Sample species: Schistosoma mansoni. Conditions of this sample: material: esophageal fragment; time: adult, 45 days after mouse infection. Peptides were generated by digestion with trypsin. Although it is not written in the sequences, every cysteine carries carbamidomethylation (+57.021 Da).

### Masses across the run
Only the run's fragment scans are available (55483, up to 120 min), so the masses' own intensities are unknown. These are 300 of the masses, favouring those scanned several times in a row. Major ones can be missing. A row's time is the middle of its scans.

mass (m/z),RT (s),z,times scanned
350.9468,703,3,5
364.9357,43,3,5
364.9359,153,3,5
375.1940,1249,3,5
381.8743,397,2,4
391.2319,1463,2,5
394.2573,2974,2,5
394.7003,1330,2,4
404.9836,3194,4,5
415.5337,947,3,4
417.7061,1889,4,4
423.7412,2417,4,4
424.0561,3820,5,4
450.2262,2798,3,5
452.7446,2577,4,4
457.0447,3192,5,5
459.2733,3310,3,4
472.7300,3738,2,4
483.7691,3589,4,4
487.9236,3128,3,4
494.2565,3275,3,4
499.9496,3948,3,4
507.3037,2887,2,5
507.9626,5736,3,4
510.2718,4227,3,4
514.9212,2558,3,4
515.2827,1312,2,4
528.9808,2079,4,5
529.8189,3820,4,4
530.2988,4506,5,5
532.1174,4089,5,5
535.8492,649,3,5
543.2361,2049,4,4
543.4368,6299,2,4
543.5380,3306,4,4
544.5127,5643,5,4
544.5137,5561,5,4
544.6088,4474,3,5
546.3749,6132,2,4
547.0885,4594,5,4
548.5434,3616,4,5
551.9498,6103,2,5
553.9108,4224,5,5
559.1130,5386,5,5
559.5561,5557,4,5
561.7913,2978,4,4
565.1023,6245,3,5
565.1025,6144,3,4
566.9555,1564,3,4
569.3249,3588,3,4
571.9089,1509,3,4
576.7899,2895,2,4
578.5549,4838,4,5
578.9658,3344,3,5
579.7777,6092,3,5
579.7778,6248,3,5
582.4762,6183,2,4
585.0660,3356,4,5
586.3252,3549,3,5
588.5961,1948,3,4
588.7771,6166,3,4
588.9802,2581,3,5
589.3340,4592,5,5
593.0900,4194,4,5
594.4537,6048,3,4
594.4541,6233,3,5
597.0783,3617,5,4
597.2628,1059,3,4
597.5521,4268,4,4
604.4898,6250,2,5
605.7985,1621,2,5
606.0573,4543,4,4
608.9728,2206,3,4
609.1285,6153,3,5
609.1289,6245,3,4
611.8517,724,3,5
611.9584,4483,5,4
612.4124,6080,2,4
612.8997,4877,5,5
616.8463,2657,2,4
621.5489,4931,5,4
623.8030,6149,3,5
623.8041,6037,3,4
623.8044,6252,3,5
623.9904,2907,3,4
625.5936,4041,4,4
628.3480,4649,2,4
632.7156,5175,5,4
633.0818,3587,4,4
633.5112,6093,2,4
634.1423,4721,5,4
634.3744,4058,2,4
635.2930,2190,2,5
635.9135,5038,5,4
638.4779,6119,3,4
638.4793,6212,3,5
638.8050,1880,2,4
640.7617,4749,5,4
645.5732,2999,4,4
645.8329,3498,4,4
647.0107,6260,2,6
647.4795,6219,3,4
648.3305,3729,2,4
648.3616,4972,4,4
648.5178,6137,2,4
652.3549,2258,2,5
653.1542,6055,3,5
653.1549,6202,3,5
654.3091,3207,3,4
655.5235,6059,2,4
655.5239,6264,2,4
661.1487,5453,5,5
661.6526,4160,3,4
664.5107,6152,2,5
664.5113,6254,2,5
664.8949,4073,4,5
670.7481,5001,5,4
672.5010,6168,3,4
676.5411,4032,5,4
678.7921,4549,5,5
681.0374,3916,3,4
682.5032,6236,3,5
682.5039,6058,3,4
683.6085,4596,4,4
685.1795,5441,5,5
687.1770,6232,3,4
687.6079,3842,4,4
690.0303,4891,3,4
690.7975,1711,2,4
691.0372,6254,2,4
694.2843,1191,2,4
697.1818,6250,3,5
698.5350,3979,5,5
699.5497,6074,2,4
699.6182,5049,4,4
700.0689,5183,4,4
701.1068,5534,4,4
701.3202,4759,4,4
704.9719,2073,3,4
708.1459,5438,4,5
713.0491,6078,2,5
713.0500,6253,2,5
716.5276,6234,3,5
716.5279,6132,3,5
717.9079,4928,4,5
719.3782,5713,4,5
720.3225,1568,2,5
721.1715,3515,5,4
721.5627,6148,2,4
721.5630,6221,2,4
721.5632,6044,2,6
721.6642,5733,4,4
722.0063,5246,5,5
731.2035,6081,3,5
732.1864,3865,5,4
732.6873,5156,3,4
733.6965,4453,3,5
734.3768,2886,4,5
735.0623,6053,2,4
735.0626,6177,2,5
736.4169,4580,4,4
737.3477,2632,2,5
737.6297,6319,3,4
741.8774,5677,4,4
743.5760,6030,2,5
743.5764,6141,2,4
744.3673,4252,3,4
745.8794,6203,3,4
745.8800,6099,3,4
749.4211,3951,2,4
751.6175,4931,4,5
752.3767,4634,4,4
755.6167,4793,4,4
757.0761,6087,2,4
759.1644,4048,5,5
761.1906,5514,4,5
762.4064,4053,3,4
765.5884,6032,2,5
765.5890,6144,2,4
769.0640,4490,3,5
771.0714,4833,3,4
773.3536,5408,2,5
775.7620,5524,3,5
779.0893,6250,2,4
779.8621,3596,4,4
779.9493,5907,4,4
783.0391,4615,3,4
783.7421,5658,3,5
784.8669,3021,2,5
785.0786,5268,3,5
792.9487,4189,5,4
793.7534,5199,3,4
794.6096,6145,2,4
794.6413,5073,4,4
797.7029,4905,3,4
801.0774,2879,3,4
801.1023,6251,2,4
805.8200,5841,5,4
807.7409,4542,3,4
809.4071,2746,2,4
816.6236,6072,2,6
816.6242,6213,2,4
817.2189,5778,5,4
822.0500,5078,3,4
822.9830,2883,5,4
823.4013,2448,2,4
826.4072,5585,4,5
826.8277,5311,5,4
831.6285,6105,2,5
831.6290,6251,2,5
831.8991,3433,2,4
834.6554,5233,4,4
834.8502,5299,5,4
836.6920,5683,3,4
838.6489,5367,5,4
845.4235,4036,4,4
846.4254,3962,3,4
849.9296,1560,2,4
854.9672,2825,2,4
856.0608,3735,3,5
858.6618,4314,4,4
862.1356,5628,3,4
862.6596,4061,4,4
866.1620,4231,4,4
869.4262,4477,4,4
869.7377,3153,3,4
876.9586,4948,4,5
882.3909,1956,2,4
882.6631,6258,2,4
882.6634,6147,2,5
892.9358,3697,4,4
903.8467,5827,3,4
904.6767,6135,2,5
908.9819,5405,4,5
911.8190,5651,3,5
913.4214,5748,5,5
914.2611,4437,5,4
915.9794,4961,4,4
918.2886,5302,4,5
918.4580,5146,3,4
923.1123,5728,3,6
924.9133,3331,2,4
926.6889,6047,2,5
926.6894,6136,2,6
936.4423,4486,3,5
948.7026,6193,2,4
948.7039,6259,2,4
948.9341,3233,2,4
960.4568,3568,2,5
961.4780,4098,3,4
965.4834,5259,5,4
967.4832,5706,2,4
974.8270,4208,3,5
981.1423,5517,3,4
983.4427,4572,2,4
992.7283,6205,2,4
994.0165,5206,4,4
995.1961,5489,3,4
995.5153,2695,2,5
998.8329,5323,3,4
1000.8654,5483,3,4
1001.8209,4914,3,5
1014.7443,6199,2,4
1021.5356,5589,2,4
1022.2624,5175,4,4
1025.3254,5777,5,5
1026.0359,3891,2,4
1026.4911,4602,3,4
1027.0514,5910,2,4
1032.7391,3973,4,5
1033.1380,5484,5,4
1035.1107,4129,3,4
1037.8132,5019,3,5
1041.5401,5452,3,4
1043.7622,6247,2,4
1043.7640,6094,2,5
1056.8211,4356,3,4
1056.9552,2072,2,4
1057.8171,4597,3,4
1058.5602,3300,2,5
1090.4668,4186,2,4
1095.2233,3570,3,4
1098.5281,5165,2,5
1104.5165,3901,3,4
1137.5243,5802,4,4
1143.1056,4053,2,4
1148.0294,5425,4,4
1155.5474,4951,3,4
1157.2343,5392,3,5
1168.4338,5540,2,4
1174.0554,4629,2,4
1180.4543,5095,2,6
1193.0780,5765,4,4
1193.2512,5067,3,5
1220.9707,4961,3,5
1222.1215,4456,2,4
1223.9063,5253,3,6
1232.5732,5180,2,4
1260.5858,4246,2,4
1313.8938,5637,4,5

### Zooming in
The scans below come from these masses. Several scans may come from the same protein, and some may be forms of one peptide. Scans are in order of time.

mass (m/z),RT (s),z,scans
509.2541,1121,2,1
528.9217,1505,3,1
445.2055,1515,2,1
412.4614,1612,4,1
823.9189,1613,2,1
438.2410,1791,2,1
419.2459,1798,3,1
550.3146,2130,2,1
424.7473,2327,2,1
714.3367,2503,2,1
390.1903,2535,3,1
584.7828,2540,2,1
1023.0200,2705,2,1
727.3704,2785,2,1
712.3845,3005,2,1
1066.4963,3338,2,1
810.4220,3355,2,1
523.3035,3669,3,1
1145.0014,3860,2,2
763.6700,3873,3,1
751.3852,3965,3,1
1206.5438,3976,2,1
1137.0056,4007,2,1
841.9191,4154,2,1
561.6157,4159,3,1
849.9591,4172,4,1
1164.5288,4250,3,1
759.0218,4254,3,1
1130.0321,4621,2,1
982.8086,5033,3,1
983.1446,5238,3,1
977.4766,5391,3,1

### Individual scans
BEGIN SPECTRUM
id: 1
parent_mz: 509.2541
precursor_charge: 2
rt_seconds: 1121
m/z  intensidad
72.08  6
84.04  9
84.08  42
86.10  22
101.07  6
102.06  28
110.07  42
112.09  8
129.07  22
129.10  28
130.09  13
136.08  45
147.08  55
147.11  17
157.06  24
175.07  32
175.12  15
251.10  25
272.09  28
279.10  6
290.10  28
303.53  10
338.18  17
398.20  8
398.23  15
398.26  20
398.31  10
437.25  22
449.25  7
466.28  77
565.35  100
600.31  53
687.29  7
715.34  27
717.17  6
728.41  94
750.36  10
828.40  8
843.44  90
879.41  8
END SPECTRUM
Identified fragments:
72.08 immonium V
84.08 immonium K-17
112.09 immonium R-17
129.10 y1-18
130.09 y1-17
136.08 immonium Y
147.08 a2
147.11 y1
157.06 b2-18
175.07 b2
251.10 internal-DY-28
272.09 b3-18
279.10 internal-DY
290.10 b3
449.25 y3-17
466.28 y3
565.35 y4
728.41 y5
843.44 y6
Best match: SSDYVYRK
Confidence in the match: 0.99
Protein: Metallo-beta-lactamase domain-containing protein 1 (A0A5K4F0M2)

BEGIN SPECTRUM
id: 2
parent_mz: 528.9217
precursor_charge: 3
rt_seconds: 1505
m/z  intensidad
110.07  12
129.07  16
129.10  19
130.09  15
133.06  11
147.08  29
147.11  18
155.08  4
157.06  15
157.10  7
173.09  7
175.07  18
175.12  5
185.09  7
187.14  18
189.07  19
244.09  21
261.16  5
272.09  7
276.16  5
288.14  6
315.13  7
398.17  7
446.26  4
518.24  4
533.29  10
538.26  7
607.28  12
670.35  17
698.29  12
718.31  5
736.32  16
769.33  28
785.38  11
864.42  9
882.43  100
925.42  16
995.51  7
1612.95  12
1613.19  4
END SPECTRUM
Identified fragments:
110.07 immonium H
129.10 y1-18
130.09 y1-17
147.08 a2
147.11 y1
155.08 internal-AT-18
157.06 b2-18
173.09 internal-AT
175.07 b2
244.09 internal-DQ
272.09 b3-18
276.16 y2
315.13 internal-DQA
446.26 y4
533.29 y5
607.28 internal-PDHSVA
670.35 y6
785.38 y7
864.42 y8-18
882.43 y8
995.51 y9
Best match: SSDQATLPDHSVAEK
Confidence in the match: 0.99
Protein: Paramyosin (A0A3Q0KFC9)

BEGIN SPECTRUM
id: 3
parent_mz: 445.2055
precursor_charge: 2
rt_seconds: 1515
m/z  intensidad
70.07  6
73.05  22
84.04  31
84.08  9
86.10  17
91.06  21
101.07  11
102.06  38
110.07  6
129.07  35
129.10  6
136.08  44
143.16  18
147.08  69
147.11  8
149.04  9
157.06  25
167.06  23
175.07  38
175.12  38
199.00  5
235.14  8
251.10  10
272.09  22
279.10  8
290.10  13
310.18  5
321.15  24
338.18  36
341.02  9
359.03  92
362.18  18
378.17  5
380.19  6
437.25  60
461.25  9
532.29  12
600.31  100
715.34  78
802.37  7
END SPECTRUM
Compared with scan 1, the neutral mass is about 128.10 Da lighter. Shared peaks include scan 1's b2 and b3. Shifted by that mass: scan 1's y3 to 338.18 (y2 here), y4 to 437.25 (y3 here), y5 to 600.31 (y4 here), y6 to 715.34 (y5 here).
Identified fragments:
136.08 immonium Y
147.08 a2
157.06 b2-18
175.07 b2
175.12 y1
251.10 internal-DY-28
272.09 b3-18
279.10 internal-DY
290.10 b3
321.15 y2-17
338.18 y2
378.17 internal-DYV
437.25 y3
600.31 y4
715.34 y5
802.37 y6
Best match: SSDYVYR
Confidence in the match: 0.99
Protein: Metallo-beta-lactamase domain-containing protein 1 (A0A5K4F0M2)

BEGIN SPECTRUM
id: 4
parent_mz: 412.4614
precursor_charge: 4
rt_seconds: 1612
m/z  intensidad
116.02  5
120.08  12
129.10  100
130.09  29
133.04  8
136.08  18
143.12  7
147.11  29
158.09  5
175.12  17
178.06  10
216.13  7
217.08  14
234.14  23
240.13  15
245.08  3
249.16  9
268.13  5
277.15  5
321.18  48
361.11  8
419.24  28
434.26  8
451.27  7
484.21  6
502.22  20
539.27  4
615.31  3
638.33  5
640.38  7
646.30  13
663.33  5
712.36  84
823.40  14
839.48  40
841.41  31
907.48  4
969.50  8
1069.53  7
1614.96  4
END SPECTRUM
Identified fragments:
129.10 y1-18
130.09 y1-17
147.11 y1
216.13 y2-18
217.08 a2
234.14 y2
245.08 b2
321.18 y3
434.26 y4
484.21 b4-18
502.22 b4
712.36 b6
Best match: DEKEPLRETDLSSK
Confidence in the match: 0.99
Protein: Paramyosin (A0A3Q0KFC9)

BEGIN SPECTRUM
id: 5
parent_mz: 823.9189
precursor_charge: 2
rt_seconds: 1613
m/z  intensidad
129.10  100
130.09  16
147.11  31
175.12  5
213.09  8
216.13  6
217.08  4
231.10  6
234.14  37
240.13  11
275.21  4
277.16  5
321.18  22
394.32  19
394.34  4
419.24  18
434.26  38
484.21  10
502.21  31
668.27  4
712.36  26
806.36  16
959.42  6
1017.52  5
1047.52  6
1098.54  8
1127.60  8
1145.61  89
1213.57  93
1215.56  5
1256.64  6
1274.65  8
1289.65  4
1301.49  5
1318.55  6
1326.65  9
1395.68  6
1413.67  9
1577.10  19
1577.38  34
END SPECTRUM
Same neutral mass as scan 4, in a different charge state and at about the same time. The peaks in common include that scan's b4, y1, y2, y3 and y4.
Identified fragments:
129.10 y1-18
130.09 y1-17
147.11 y1
213.09 internal-ET-18
216.13 y2-18
217.08 a2
231.10 internal-ET
234.14 y2
321.18 y3
434.26 y4
484.21 b4-18
502.21 b4
712.36 internal-PLRETD
1098.54 b9
1127.60 y10-18
1145.61 y10
1213.57 b10
1256.64 y11-18
1274.65 y11
1326.65 b11
1395.68 b12-18
1413.67 b12
Best match: DEKEPLRETDLSSK
Confidence in the match: 0.99
Protein: Paramyosin (A0A3Q0KFC9)

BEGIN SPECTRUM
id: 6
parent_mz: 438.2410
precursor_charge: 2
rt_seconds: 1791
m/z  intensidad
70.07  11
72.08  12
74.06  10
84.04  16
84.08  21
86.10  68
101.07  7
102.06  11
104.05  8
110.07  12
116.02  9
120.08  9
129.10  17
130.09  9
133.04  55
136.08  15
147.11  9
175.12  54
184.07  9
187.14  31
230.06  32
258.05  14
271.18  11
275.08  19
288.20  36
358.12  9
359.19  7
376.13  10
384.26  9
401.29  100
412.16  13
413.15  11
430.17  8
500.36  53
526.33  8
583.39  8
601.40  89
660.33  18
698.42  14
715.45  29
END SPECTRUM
Identified fragments:
72.08 immonium V
74.06 immonium T
86.10 immonium L/I
133.04 a1
175.12 y1
258.05 b2-17
271.18 y2-17
275.08 b2
288.20 y2
358.12 b3-18
376.13 b3
384.26 y3-17
401.29 y3
500.36 y4
583.39 y5-18
601.40 y5
698.42 y6-17
715.45 y6
Best match: CNTVLIR
Confidence in the match: 0.99
Protein: Metallo-beta-lactamase domain-containing protein 1 (A0A5K4F0M2)

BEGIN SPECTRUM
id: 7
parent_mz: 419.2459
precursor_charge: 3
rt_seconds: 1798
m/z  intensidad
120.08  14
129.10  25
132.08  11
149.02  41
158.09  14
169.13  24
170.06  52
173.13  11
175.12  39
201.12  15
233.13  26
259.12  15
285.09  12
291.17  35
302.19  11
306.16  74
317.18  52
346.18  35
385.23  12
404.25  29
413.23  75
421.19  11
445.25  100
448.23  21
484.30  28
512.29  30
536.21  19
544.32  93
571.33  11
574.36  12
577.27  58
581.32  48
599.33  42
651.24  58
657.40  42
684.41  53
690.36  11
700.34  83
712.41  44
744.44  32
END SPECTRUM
Identified fragments:
158.09 y1-17
173.13 internal-SL-28
175.12 y1
201.12 internal-SL
346.18 y3
385.23 a4
413.23 b4
445.25 y4
484.30 a5
512.29 b5
544.32 y5
571.33 a6
581.32 b6-18
599.33 b6
657.40 y6
684.41 a7
712.41 b7
744.44 y7
Best match: RGAQVSLVVNGR
Confidence in the match: 0.99
Protein: Metallo-beta-lactamase domain-containing protein 1 (A0A5K4F0M2)

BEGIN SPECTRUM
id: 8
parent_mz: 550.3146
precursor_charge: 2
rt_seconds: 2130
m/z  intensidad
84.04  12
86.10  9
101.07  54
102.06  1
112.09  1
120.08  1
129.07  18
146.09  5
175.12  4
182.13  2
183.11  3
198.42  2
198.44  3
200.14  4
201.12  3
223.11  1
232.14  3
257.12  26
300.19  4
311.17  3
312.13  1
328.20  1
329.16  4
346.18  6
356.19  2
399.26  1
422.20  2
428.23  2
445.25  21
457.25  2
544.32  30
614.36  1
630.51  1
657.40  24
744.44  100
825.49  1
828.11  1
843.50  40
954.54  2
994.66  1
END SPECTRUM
Compared with scan 7, the neutral mass is about 156.10 Da lighter. Recurring here: scan 7's y1, y3, y4, y5, y6 and y7. Shifted by that mass: that scan's b4 to 257.12 (b3 here), b5 to 356.19 (b4 here).
Identified fragments:
84.04 immonium Q-17
86.10 immonium L/I
101.07 a2
112.09 immonium R-17
129.07 b2
175.12 y1
183.11 internal-SL-18
201.12 internal-SL
232.14 y2
257.12 b3
300.19 internal-VSL
328.20 a4
329.16 y3-17
346.18 y3
356.19 b4
399.26 internal-VSLV
428.23 y4-17
445.25 y4
544.32 y5
657.40 y6
744.44 y7
825.49 y8-18
843.50 y8
954.54 y9-17
Best match: GAQVSLVVNGR
Confidence in the match: 0.99
Protein: Metallo-beta-lactamase domain-containing protein 1 (A0A5K4F0M2)

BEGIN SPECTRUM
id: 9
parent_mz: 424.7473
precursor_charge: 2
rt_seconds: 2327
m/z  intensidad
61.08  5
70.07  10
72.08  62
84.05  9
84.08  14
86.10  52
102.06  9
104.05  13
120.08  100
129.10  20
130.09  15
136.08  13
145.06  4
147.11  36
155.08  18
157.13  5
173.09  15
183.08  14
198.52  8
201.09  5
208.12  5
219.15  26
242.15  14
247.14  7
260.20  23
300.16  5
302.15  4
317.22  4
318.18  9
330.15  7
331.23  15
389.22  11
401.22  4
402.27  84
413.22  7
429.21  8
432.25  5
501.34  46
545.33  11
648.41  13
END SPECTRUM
Identified fragments:
72.08 immonium V
84.05 immonium E-18
84.08 immonium K-17
86.10 immonium L/I
102.06 a1
120.08 immonium F
129.10 y1-18
130.09 y1-17
147.11 y1
173.09 a2
183.08 b2-18
201.09 b2
219.15 internal-FV-28
242.15 internal-VAA
247.14 internal-FV
260.20 y2
318.18 internal-AFV
330.15 b3-18
331.23 y3
389.22 internal-AFVA
402.27 y4
429.21 b4-18
501.34 y5
648.41 y6
Best match: EAFVAAIK
Confidence in the match: 0.99
Protein: Paramyosin (A0A3Q0KFC9)

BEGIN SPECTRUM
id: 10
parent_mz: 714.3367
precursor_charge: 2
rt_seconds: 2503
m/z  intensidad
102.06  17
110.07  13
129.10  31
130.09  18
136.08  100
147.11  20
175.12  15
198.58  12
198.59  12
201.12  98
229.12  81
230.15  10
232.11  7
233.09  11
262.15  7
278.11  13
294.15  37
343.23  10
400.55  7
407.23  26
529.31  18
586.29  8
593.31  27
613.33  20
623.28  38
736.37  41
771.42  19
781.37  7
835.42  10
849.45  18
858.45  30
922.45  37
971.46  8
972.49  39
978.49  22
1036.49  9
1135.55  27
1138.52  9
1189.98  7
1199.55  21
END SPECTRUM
Identified fragments:
102.06 immonium E
129.10 y1-18
130.09 y1-17
136.08 immonium Y
147.11 y1
201.12 a2
229.12 b2
230.15 y2-64
278.11 internal-YN
294.15 y2
343.23 y3-64
407.23 y3
529.31 y4-64
593.31 y4
771.42 y6-64
835.42 y6
858.45 y7-64
922.45 y7
972.49 y8-64
1036.49 y8
1135.55 y9-64
1199.55 y9
Best match: VEYNSNQWLM(+15.99)K
Confidence in the match: 0.99
Protein: Paramyosin (A0A3Q0KFC9)

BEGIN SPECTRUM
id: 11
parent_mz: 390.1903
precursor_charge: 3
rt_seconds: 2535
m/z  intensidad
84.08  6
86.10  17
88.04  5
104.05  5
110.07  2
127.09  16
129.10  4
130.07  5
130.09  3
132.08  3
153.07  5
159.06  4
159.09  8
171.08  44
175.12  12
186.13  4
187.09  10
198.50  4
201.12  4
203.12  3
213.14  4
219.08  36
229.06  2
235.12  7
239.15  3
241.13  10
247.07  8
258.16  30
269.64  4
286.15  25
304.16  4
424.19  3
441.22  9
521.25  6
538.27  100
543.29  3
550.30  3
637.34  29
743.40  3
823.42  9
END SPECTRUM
Identified fragments:
88.04 a1
104.05 immonium M
110.07 immonium H
159.09 immonium W
175.12 y1
219.08 a2
229.06 b2-18
235.12 internal-PH
247.07 b2
269.64 y4^2+
286.15 y2-18
304.16 y2
424.19 y3-17
441.22 y3
521.25 y4-17
538.27 y4
637.34 y5
823.42 y6
Best match: DMVWVPHER
Confidence in the match: 0.99
Protein: Paramyosin (A0A3Q0KFC9)

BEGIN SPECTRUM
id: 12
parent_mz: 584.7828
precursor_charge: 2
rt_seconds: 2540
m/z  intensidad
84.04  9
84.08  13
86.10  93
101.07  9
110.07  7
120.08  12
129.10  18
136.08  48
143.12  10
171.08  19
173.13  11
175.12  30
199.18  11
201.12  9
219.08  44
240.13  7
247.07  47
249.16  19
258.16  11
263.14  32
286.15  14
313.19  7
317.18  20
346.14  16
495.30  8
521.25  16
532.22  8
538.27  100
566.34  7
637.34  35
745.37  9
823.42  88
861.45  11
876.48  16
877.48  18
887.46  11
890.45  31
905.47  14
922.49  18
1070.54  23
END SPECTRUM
Same neutral mass as scan 11, in a different charge state and at about the same time. Shared peaks include that scan's b2, y1, y4, y5 and y6.
Identified fragments:
84.04 immonium E-18
110.07 immonium H
175.12 y1
219.08 a2
247.07 b2
286.15 y2-18
346.14 b3
521.25 y4-17
532.22 b4
538.27 y4
637.34 y5
823.42 y6
922.49 y7
Best match: DMVWVPHER
Confidence in the match: 0.99
Protein: Paramyosin (A0A3Q0KFC9)

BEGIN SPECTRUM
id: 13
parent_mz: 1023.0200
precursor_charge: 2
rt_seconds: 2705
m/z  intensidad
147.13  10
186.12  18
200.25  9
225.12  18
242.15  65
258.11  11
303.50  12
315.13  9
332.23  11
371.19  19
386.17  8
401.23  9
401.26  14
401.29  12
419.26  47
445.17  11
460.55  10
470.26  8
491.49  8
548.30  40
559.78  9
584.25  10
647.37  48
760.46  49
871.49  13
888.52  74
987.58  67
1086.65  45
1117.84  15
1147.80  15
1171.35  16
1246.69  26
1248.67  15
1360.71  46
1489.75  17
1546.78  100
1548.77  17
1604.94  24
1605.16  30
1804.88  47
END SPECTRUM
Identified fragments:
186.12 internal-GK
225.12 b2-17
242.15 b2
258.11 internal-QE
315.13 internal-EQG
332.23 y3
371.19 b3
386.17 internal-QEQ
419.26 y4
470.26 internal-QLVE
548.30 y5
647.37 y6
760.46 y7
871.49 y8-17
888.52 y8
987.58 y9
1086.65 y10
1246.69 y11
1360.71 y12
1489.75 y13
1546.78 y14
Best match: LQEQGENCVVQLVESGKK
Confidence in the match: 0.99
Protein: Paramyosin (A0A3Q0KFC9)

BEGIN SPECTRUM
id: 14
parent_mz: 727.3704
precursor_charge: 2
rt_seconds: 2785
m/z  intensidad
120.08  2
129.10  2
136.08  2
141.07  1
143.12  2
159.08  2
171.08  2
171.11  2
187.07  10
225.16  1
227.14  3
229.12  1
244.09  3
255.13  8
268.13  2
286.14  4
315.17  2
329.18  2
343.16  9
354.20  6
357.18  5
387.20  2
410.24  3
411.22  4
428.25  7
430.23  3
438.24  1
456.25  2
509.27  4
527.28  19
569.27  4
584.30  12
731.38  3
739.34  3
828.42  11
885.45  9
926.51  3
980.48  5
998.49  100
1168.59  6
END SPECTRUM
Identified fragments: no assignments
Best match: unassigned

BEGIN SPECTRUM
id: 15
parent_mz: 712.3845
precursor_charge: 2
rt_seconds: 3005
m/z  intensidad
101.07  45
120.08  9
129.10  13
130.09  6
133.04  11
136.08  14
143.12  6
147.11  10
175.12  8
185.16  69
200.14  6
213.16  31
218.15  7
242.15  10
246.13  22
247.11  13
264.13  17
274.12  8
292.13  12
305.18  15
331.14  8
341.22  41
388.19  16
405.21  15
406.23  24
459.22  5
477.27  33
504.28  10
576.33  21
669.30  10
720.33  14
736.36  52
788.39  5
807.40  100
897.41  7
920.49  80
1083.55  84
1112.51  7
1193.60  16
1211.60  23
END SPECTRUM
Identified fragments:
101.07 immonium Q
129.10 y1-18
130.09 y1-17
133.04 immonium C(cam)
136.08 immonium Y
147.11 y1
185.16 a2
200.14 y2-18
213.16 b2
218.15 y2
242.15 internal-IQ
264.13 internal-QY-28
292.13 internal-QY
305.18 y3
331.14 internal-ACV
341.22 b3
405.21 internal-IQY
406.23 y4
477.27 y5
504.28 b4
576.33 y6
736.36 y7
807.40 y8
920.49 y9
1083.55 y10
1193.60 y11-18
1211.60 y11
Best match: VIQYLACVATSAK
Confidence in the match: 0.99
Protein: Paramyosin (A0A3Q0KFC9)

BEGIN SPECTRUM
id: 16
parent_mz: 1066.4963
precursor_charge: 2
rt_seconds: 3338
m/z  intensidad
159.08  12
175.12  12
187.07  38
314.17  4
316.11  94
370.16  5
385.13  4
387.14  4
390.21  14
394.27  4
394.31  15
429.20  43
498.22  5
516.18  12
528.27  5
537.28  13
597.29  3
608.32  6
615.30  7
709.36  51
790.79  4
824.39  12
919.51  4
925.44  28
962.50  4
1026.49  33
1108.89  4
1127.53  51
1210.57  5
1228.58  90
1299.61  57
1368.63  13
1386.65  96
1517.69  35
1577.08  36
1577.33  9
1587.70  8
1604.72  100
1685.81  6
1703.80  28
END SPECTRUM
Identified fragments:
159.08 a2
175.12 y1
187.07 b2
314.17 internal-AEI
316.11 b3
390.21 y4
429.20 b4
528.27 b5
537.28 y5
597.29 b6-18
608.32 y6
615.30 b6
709.36 y7
824.39 y8
925.44 y9
1026.49 y10
1127.53 y11
1210.57 y12-18
1228.58 y12
1299.61 y13
1368.63 y14-18
1386.65 y14
1517.69 y15
1587.70 y16-17
1604.72 y16
1703.80 y17
Best match: DAEIVSMSATTTTDTAFGSAR
Confidence in the match: 0.99
Protein: Paramyosin (A0A3Q0KFC9)

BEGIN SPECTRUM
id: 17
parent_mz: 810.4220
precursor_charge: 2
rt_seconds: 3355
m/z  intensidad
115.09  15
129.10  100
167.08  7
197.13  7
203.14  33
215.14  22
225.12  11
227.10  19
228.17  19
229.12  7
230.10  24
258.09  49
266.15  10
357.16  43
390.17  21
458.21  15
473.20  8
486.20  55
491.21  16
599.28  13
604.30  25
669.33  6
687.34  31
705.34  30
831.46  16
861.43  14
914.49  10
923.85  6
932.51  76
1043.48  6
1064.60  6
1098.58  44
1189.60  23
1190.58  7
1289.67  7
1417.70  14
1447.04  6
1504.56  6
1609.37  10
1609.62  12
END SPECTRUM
Identified fragments:
203.14 y2
228.17 b2
357.16 internal-PCV
390.17 internal-PEY
458.21 internal-TPCV
486.20 internal-PCVE
491.21 internal-PEYT
599.28 internal-PCVEL
604.30 internal-PEYTL
705.34 internal-PEYTLT
831.46 b7
914.49 b8-18
932.51 b8
1189.60 b10
1417.70 b12
Best match: VKPEYTLTPCVELA
Confidence in the match: 0.90
Protein: Metallo-beta-lactamase domain-containing protein 1 (A0A5K4F0M2)

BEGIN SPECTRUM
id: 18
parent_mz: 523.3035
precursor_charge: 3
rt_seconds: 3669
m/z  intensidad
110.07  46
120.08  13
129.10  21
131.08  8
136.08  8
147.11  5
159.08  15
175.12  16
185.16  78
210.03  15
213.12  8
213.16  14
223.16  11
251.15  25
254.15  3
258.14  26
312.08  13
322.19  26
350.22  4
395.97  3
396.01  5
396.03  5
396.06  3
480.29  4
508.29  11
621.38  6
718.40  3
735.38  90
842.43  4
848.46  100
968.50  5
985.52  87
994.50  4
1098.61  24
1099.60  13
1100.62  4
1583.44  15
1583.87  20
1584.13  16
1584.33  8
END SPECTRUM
Identified fragments:
110.07 immonium H
120.08 immonium F
131.08 internal-SA-28
159.08 internal-SA
175.12 y1
185.16 a2
213.16 b2
223.16 internal-LH-28
251.15 internal-LH
258.14 internal-SAV
322.19 y2
350.22 internal-VLH
735.38 y6
848.46 y7
968.50 y8-17
985.52 y8
1098.61 y9
Best match: VISAVLHLGNLEFR
Confidence in the match: 0.99
Protein: Paramyosin (A0A3Q0KFC9)

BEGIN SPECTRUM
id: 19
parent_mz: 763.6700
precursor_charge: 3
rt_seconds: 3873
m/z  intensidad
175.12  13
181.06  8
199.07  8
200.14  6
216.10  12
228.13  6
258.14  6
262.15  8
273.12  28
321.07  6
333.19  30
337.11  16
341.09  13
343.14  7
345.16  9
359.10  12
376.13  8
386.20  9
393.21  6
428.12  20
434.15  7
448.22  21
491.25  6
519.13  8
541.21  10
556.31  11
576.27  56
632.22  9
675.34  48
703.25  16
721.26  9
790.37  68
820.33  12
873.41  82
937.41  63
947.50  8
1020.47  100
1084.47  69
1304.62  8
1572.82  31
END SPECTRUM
Identified fragments:
175.12 y1
199.07 b2-18
200.14 internal-NL-28
216.10 y4-17^2+
228.13 internal-NL
258.14 internal-VTG
262.15 y2
273.12 internal-TGN
321.07 internal-CC
333.19 y3
345.16 internal-CIA
359.10 b3-18
386.20 internal-TGNL
434.15 internal-CCI
448.22 y4
519.13 b4-18
576.27 y5
632.22 b5-18
675.34 y6
703.25 b6-18
721.26 b6
790.37 y7
820.33 b7
873.41 y8-64
937.41 y8
1020.47 y9-64
1084.47 y9
1304.62 y12-64
Best match: ESCCIAVTGNLFM(+15.99)DVQDASR
Confidence in the match: 0.99
Protein: Metallo-beta-lactamase domain-containing protein 1 (A0A5K4F0M2)

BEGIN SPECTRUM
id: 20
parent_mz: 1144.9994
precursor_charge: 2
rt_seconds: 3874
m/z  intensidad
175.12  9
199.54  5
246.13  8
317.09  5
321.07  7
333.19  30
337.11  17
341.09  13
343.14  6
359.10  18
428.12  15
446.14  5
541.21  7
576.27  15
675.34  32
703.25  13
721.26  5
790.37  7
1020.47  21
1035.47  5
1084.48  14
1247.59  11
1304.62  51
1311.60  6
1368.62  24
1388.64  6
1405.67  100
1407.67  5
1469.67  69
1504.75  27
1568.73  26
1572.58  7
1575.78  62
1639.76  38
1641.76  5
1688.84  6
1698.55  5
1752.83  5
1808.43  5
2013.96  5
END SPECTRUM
The same neutral mass as scan 19, in a different charge state and at about the same time. Shared peaks include scan 19's b6, y1, y3, y5, y6, y7 and y9.
Identified fragments:
175.12 y1
321.07 internal-CC
333.19 y3
359.10 b3-18
576.27 y5
675.34 y6
703.25 b6-18
721.26 b6
790.37 y7
1020.47 y9-64
1084.48 y9
1247.59 y11-64
1304.62 y12-64
1311.60 y11
1368.62 y12
1405.67 y13-64
1469.67 y13
1504.75 y14-64
1568.73 y14
1575.78 y15-64
1639.76 y15
1752.83 y16
Best match: ESCCIAVTGNLFM(+15.99)DVQDASR
Confidence in the match: 0.99
Protein: Metallo-beta-lactamase domain-containing protein 1 (A0A5K4F0M2)

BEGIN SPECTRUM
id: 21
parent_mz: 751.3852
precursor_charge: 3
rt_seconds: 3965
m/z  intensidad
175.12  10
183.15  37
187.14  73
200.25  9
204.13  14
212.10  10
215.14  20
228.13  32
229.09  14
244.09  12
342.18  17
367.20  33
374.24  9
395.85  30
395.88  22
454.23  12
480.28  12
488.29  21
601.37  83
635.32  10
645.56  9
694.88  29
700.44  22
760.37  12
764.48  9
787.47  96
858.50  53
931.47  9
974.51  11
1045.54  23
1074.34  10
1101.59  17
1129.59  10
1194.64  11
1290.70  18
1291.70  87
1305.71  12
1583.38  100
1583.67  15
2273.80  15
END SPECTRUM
Identified fragments:
342.18 internal-LNN
374.24 y3
488.29 y4
601.37 y5
700.44 y6
787.47 y7
858.50 y8
1101.59 y10
Best match: IKDMANLSFMNEASVLNNLK
Confidence in the match: 0.90
Protein: Paramyosin (A0A3Q0KFC9)

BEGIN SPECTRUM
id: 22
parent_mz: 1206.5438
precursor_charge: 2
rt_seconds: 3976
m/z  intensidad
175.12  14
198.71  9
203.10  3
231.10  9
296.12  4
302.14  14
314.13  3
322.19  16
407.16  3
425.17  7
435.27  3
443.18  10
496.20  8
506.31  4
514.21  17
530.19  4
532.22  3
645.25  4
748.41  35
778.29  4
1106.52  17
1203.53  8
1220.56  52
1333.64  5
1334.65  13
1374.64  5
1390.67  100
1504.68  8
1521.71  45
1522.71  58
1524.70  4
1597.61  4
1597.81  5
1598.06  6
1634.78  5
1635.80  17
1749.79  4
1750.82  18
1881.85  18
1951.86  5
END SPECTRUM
Identified fragments:
175.12 y1
203.10 a2
231.10 b2
302.14 internal-TEA
314.13 b3-18
322.19 y2
435.27 y3
443.18 b4-18
506.31 y4
514.21 b5-18
532.22 b5
645.25 b6-18
748.41 y6
778.29 b7
1106.52 y9
1203.53 y10-17
1220.56 y10
1333.64 y11
1390.67 y12
1504.68 y13-17
1521.71 y13
1522.71 y13 13C
1634.78 y14
Best match: ETTEAMDIMGINNEDQNAIFR
Confidence in the match: 0.99
Protein: Paramyosin (A0A3Q0KFC9)

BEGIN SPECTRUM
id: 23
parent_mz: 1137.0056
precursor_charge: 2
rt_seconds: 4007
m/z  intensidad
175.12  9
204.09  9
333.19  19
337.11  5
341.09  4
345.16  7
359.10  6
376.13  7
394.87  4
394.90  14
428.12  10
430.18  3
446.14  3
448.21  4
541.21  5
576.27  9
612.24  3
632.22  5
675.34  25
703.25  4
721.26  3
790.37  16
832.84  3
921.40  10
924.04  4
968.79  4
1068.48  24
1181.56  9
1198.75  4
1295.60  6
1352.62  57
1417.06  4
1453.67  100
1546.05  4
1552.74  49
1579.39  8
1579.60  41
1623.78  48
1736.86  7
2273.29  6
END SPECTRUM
Against scan 20, the neutral mass is about 15.99 Da lighter. Recurring here: that scan's b6, y1, y3, y5, y6 and y7. Shifted by that mass: scan 20's y9 to 1068.48, y11 to 1295.60, y13 to 1453.67, y14 to 1552.74, y15 to 1623.78.
Identified fragments:
175.12 y1
333.19 y3
345.16 internal-CIA
359.10 b3-18
448.21 y4
576.27 y5
632.22 b5-18
675.34 y6
703.25 b6-18
721.26 b6
790.37 y7
921.40 y8
1068.48 y9
1181.56 y10
1295.60 y11
1453.67 y13
1552.74 y14
1623.78 y15
1736.86 y16
Best match: ESCCIAVTGNLFMDVQDASR
Confidence in the match: 0.99
Protein: Metallo-beta-lactamase domain-containing protein 1 (A0A5K4F0M2)

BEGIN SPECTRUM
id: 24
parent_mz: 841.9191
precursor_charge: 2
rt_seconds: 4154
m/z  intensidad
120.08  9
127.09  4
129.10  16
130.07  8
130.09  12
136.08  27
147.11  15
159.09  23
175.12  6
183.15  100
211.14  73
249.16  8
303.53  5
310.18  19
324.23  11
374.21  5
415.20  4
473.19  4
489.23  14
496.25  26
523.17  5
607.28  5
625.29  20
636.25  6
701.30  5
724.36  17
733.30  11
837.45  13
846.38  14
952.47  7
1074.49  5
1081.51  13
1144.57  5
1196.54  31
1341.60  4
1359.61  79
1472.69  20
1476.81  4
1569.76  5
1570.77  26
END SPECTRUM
Identified fragments:
129.10 y1-18
130.09 y1-17
136.08 immonium Y
147.11 y1
159.09 immonium W
183.15 a2
211.14 b2
310.18 y2
324.23 b3
374.21 internal-PIY
415.20 internal-VEW
473.19 internal-DEDI
489.23 internal-PIYD
496.25 y3
523.17 internal-YDED
607.28 y4-18
625.29 y4
724.36 y5
733.30 internal-PIYDED
837.45 y6
846.38 b7
952.47 y7
1081.51 y8
1196.54 y9
1341.60 y10-18
1359.61 y10
1472.69 y11
1569.76 y12
Best match: LPIYDEDIVEWYK
Confidence in the match: 0.99
Protein: Paramyosin (A0A3Q0KFC9)

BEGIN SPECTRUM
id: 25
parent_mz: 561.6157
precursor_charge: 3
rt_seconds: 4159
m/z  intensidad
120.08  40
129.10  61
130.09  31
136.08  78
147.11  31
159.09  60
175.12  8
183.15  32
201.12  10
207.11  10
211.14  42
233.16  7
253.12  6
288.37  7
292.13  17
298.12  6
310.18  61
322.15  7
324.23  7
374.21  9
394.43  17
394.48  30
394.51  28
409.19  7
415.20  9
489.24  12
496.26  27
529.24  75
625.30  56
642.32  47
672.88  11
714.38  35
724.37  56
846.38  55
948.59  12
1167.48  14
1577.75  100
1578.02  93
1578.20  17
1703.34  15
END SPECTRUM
The same neutral mass as scan 24, at another charge and at about the same time. The peaks in common include that scan's b2, b3, b7, y1, y2, y3, y4 and y5.
Identified fragments:
129.10 y1-18
130.09 y1-17
136.08 immonium Y
147.11 y1
159.09 immonium W
183.15 a2
211.14 b2
310.18 y2
324.23 b3
374.21 internal-PIY
415.20 internal-VEW
489.24 internal-PIYD
496.26 y3
625.30 y4
724.37 y5
846.38 b7
Best match: LPIYDEDIVEWYK
Confidence in the match: 0.99
Protein: Paramyosin (A0A3Q0KFC9)

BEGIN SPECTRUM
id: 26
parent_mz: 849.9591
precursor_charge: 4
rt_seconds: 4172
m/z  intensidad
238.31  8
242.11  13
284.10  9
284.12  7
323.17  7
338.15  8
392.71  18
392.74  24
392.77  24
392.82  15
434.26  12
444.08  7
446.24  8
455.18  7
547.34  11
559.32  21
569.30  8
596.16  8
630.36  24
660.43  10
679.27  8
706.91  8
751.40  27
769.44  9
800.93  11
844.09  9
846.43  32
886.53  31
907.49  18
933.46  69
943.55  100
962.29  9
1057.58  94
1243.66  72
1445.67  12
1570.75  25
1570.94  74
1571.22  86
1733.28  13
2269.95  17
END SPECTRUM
Identified fragments:
242.11 internal-PGS
284.12 internal-GPE
434.26 y4
547.34 y5
660.43 y6
751.40 b14^2+
800.93 b15^2+
886.53 y8
907.49 b17^2+
943.55 y9
1057.58 y10
1243.66 y11
Best match: KCNTVLIRGPAGAYVVNPGSVWNGPELLSSLK
Confidence in the match: 0.90
Protein: Metallo-beta-lactamase domain-containing protein 1 (A0A5K4F0M2)

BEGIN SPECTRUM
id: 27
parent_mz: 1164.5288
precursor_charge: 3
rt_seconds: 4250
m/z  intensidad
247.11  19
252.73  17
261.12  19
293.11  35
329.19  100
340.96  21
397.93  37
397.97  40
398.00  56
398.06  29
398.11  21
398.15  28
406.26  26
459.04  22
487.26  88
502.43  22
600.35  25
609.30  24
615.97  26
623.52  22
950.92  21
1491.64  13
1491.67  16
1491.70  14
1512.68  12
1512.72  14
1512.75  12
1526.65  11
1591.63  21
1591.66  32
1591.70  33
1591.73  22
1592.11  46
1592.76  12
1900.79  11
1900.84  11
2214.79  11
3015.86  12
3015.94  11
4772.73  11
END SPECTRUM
Identified fragments:
329.19 y3
487.26 y5
600.35 y6
950.92 y16^2+
1591.73 b14
1900.84 y16
Best match: GDKFLEHDFACGITPYEFDENFCVIGTPGR
Confidence in the match: 0.60
Alternatives: none of these (confidence 0.40)
Protein: Metallo-beta-lactamase domain-containing protein 1 (A0A5K4F0M2), if the peptide is right

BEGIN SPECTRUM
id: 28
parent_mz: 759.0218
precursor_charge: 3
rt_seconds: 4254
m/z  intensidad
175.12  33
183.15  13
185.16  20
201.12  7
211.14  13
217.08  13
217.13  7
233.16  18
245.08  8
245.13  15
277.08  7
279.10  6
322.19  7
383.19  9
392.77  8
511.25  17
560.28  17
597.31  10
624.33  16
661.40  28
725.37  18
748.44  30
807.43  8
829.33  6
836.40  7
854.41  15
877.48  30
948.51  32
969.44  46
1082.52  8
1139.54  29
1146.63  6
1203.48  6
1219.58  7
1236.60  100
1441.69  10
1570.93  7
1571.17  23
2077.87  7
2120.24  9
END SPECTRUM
Identified fragments:
175.12 y1
183.15 internal-LP-28
201.12 internal-LS
211.14 internal-LP
217.08 internal-DE-28
233.16 a2
245.08 internal-DE
277.08 internal-M(+15.99)E
322.19 y2
383.19 internal-PGID
597.31 y4
725.37 y5
836.40 y6-18
854.41 y6
969.44 y7
1082.52 y8
1139.54 y9
1219.58 y10-17
1236.60 y10
Best match: FLSNGMM(+15.99)ELPGIDEQQFFR
Confidence in the match: 0.50
Alternatives: FLSNGM(+15.99)MELPGIDEQQFFR (confidence 0.45)
Protein: Paramyosin (A0A3Q0KFC9)
Likely interfering peptide: LVPDLNAIYDSQAESPIYLR/3 at m/z 759.73, with y5 661.40, y6 748.44, y7 877.48, y8 948.51, y12 1441.69

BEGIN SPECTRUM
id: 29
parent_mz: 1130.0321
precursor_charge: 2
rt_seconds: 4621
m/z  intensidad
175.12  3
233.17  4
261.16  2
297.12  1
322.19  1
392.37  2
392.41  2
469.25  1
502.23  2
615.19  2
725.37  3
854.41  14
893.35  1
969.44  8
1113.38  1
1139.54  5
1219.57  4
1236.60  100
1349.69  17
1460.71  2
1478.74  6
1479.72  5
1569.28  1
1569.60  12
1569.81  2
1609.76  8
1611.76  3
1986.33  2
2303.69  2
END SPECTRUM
Identified fragments:
175.12 y1
233.17 a2
261.16 b2
322.19 y2
469.25 y3
502.23 b5-17
725.37 y5
854.41 y6
893.35 b8-17
969.44 y7
1139.54 y9
1219.57 y10-17
1236.60 y10
1349.69 y11
1460.71 y12-18
1478.74 y12
1609.76 y13
Best match: FLSNGMMELPGIDEQQFFR
Confidence in the match: 0.99
Protein: Paramyosin (A0A3Q0KFC9)

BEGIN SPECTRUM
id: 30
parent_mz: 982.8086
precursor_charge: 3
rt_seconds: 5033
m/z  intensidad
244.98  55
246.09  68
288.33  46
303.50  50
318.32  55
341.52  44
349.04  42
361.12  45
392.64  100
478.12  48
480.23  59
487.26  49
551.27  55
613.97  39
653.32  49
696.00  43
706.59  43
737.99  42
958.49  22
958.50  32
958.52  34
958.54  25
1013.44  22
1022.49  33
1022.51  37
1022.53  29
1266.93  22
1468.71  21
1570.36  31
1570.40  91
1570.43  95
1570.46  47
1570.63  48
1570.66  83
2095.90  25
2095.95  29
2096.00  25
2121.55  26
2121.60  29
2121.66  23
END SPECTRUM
Identified fragments:
246.09 b2
361.12 b3
480.23 y3
487.26 y4-64
551.27 y4
958.49 y17-18^2+
958.52 y8-64
1013.44 b9
1022.51 y8
Best match: NMDPLNDNVVALLQASNDPFVQAM(+15.99)WK
Confidence in the match: 0.60
Alternatives: none of these (confidence 0.40)
Protein: Paramyosin (A0A3Q0KFC9), if the peptide is right

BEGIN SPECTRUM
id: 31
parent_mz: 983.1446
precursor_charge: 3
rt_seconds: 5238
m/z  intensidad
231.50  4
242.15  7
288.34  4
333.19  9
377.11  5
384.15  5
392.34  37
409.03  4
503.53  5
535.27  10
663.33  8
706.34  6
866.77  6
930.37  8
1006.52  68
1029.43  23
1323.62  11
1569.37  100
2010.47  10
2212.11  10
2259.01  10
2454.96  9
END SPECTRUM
Identified fragments:
333.19 y2
377.11 b3
535.27 y4
663.33 y5
930.37 b8
1006.52 y8
1029.43 b9
Best match: NM(+15.99)DPLNDNVVALLQASNDPFVQAMWK via the M+1 peak
Confidence in the match: 0.85
Alternatives: none of these (confidence 0.15)
Protein: Paramyosin (A0A3Q0KFC9)

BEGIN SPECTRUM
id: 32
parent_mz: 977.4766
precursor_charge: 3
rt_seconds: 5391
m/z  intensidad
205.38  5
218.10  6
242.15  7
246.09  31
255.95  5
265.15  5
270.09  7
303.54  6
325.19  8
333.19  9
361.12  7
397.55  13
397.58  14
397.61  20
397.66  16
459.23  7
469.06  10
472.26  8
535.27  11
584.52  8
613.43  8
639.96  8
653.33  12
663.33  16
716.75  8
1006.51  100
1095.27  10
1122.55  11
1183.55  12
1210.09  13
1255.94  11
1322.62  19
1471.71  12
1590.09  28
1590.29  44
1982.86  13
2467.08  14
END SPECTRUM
Identified fragments:
218.10 a2
246.09 b2
325.19 internal-PLN
333.19 y2
361.12 b3
472.26 internal-PFVQ
535.27 y4
653.33 internal-PLNDNV
663.33 y5
1006.51 y8
1183.55 b11
1322.62 y11
Best match: NMDPLNDNVVALLQASNDPFVQAMWK
Confidence in the match: 0.90
Protein: Paramyosin (A0A3Q0KFC9)

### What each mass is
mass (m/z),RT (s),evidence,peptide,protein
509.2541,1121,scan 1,SSDYVYRK,Metallo-beta-lactamase domain-containing protein 1 (A0A5K4F0M2)
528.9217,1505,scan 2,SSDQATLPDHSVAEK,Paramyosin (A0A3Q0KFC9)
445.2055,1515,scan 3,SSDYVYR,Metallo-beta-lactamase domain-containing protein 1 (A0A5K4F0M2)
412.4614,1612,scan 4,DEKEPLRETDLSSK,Paramyosin (A0A3Q0KFC9)
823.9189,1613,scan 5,DEKEPLRETDLSSK,Paramyosin (A0A3Q0KFC9)
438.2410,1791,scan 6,CNTVLIR,Metallo-beta-lactamase domain-containing protein 1 (A0A5K4F0M2)
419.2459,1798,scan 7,RGAQVSLVVNGR,Metallo-beta-lactamase domain-containing protein 1 (A0A5K4F0M2)
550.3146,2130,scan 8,GAQVSLVVNGR,Metallo-beta-lactamase domain-containing protein 1 (A0A5K4F0M2)
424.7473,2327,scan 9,EAFVAAIK,Paramyosin (A0A3Q0KFC9)
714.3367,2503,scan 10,VEYNSNQWLM(+15.99)K,Paramyosin (A0A3Q0KFC9)
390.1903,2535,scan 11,DMVWVPHER,Paramyosin (A0A3Q0KFC9)
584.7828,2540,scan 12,DMVWVPHER,Paramyosin (A0A3Q0KFC9)
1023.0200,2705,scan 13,LQEQGENCVVQLVESGKK,Paramyosin (A0A3Q0KFC9)
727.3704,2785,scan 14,unknown,-
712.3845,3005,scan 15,VIQYLACVATSAK,Paramyosin (A0A3Q0KFC9)
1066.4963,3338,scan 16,DAEIVSMSATTTTDTAFGSAR,Paramyosin (A0A3Q0KFC9)
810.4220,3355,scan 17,VKPEYTLTPCVELA,Metallo-beta-lactamase domain-containing protein 1 (A0A5K4F0M2)
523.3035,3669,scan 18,VISAVLHLGNLEFR,Paramyosin (A0A3Q0KFC9)
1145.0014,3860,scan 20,ESCCIAVTGNLFM(+15.99)DVQDASR,Metallo-beta-lactamase domain-containing protein 1 (A0A5K4F0M2)
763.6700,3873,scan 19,ESCCIAVTGNLFM(+15.99)DVQDASR,Metallo-beta-lactamase domain-containing protein 1 (A0A5K4F0M2)
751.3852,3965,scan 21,IKDMANLSFMNEASVLNNLK,Paramyosin (A0A3Q0KFC9)
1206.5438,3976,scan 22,ETTEAMDIMGINNEDQNAIFR,Paramyosin (A0A3Q0KFC9)
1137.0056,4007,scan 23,ESCCIAVTGNLFMDVQDASR,Metallo-beta-lactamase domain-containing protein 1 (A0A5K4F0M2)
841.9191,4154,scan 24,LPIYDEDIVEWYK,Paramyosin (A0A3Q0KFC9)
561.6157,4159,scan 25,LPIYDEDIVEWYK,Paramyosin (A0A3Q0KFC9)
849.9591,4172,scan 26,KCNTVLIRGPAGAYVVNPGSVWNGPELLSSLK,Metallo-beta-lactamase domain-containing protein 1 (A0A5K4F0M2)
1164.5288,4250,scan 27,GDKFLEHDFACGITPYEFDENFCVIGTPGR (uncertain),"Metallo-beta-lactamase domain-containing protein 1 (A0A5K4F0M2), if the peptide is right"
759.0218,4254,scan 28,FLSNGMM(+15.99)ELPGIDEQQFFR (site uncertain),Paramyosin (A0A3Q0KFC9)
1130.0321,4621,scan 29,FLSNGMMELPGIDEQQFFR,Paramyosin (A0A3Q0KFC9)
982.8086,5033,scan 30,NMDPLNDNVVALLQASNDPFVQAM(+15.99)WK (uncertain),"Paramyosin (A0A3Q0KFC9), if the peptide is right"
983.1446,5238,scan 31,NM(+15.99)DPLNDNVVALLQASNDPFVQAMWK via the M+1 peak,Paramyosin (A0A3Q0KFC9)
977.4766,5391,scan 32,NMDPLNDNVVALLQASNDPFVQAMWK,Paramyosin (A0A3Q0KFC9)

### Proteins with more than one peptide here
- Scans 1, 3, 6, 7, 8, 17, 19, 20, 23 and 26: 8 peptides of Metallo-beta-lactamase domain-containing protein 1 (A0A5K4F0M2). These scans cover residues 19-57, 133-144, 155-174 and 223-236 of its 236 residues. Scan 27 may belong here too.
- Scans 2, 4, 5, 9, 10, 11, 12, 13, 15, 16, 18, 21, 22, 24, 25, 28, 29, 31 and 32: 14 peptides of Paramyosin (A0A3Q0KFC9). These scans cover residues 19-67, 86-105, 130-142, 190-202, 320-373, 377-391 and 591-648 of its 1994 residues. Scan 30 may belong here too.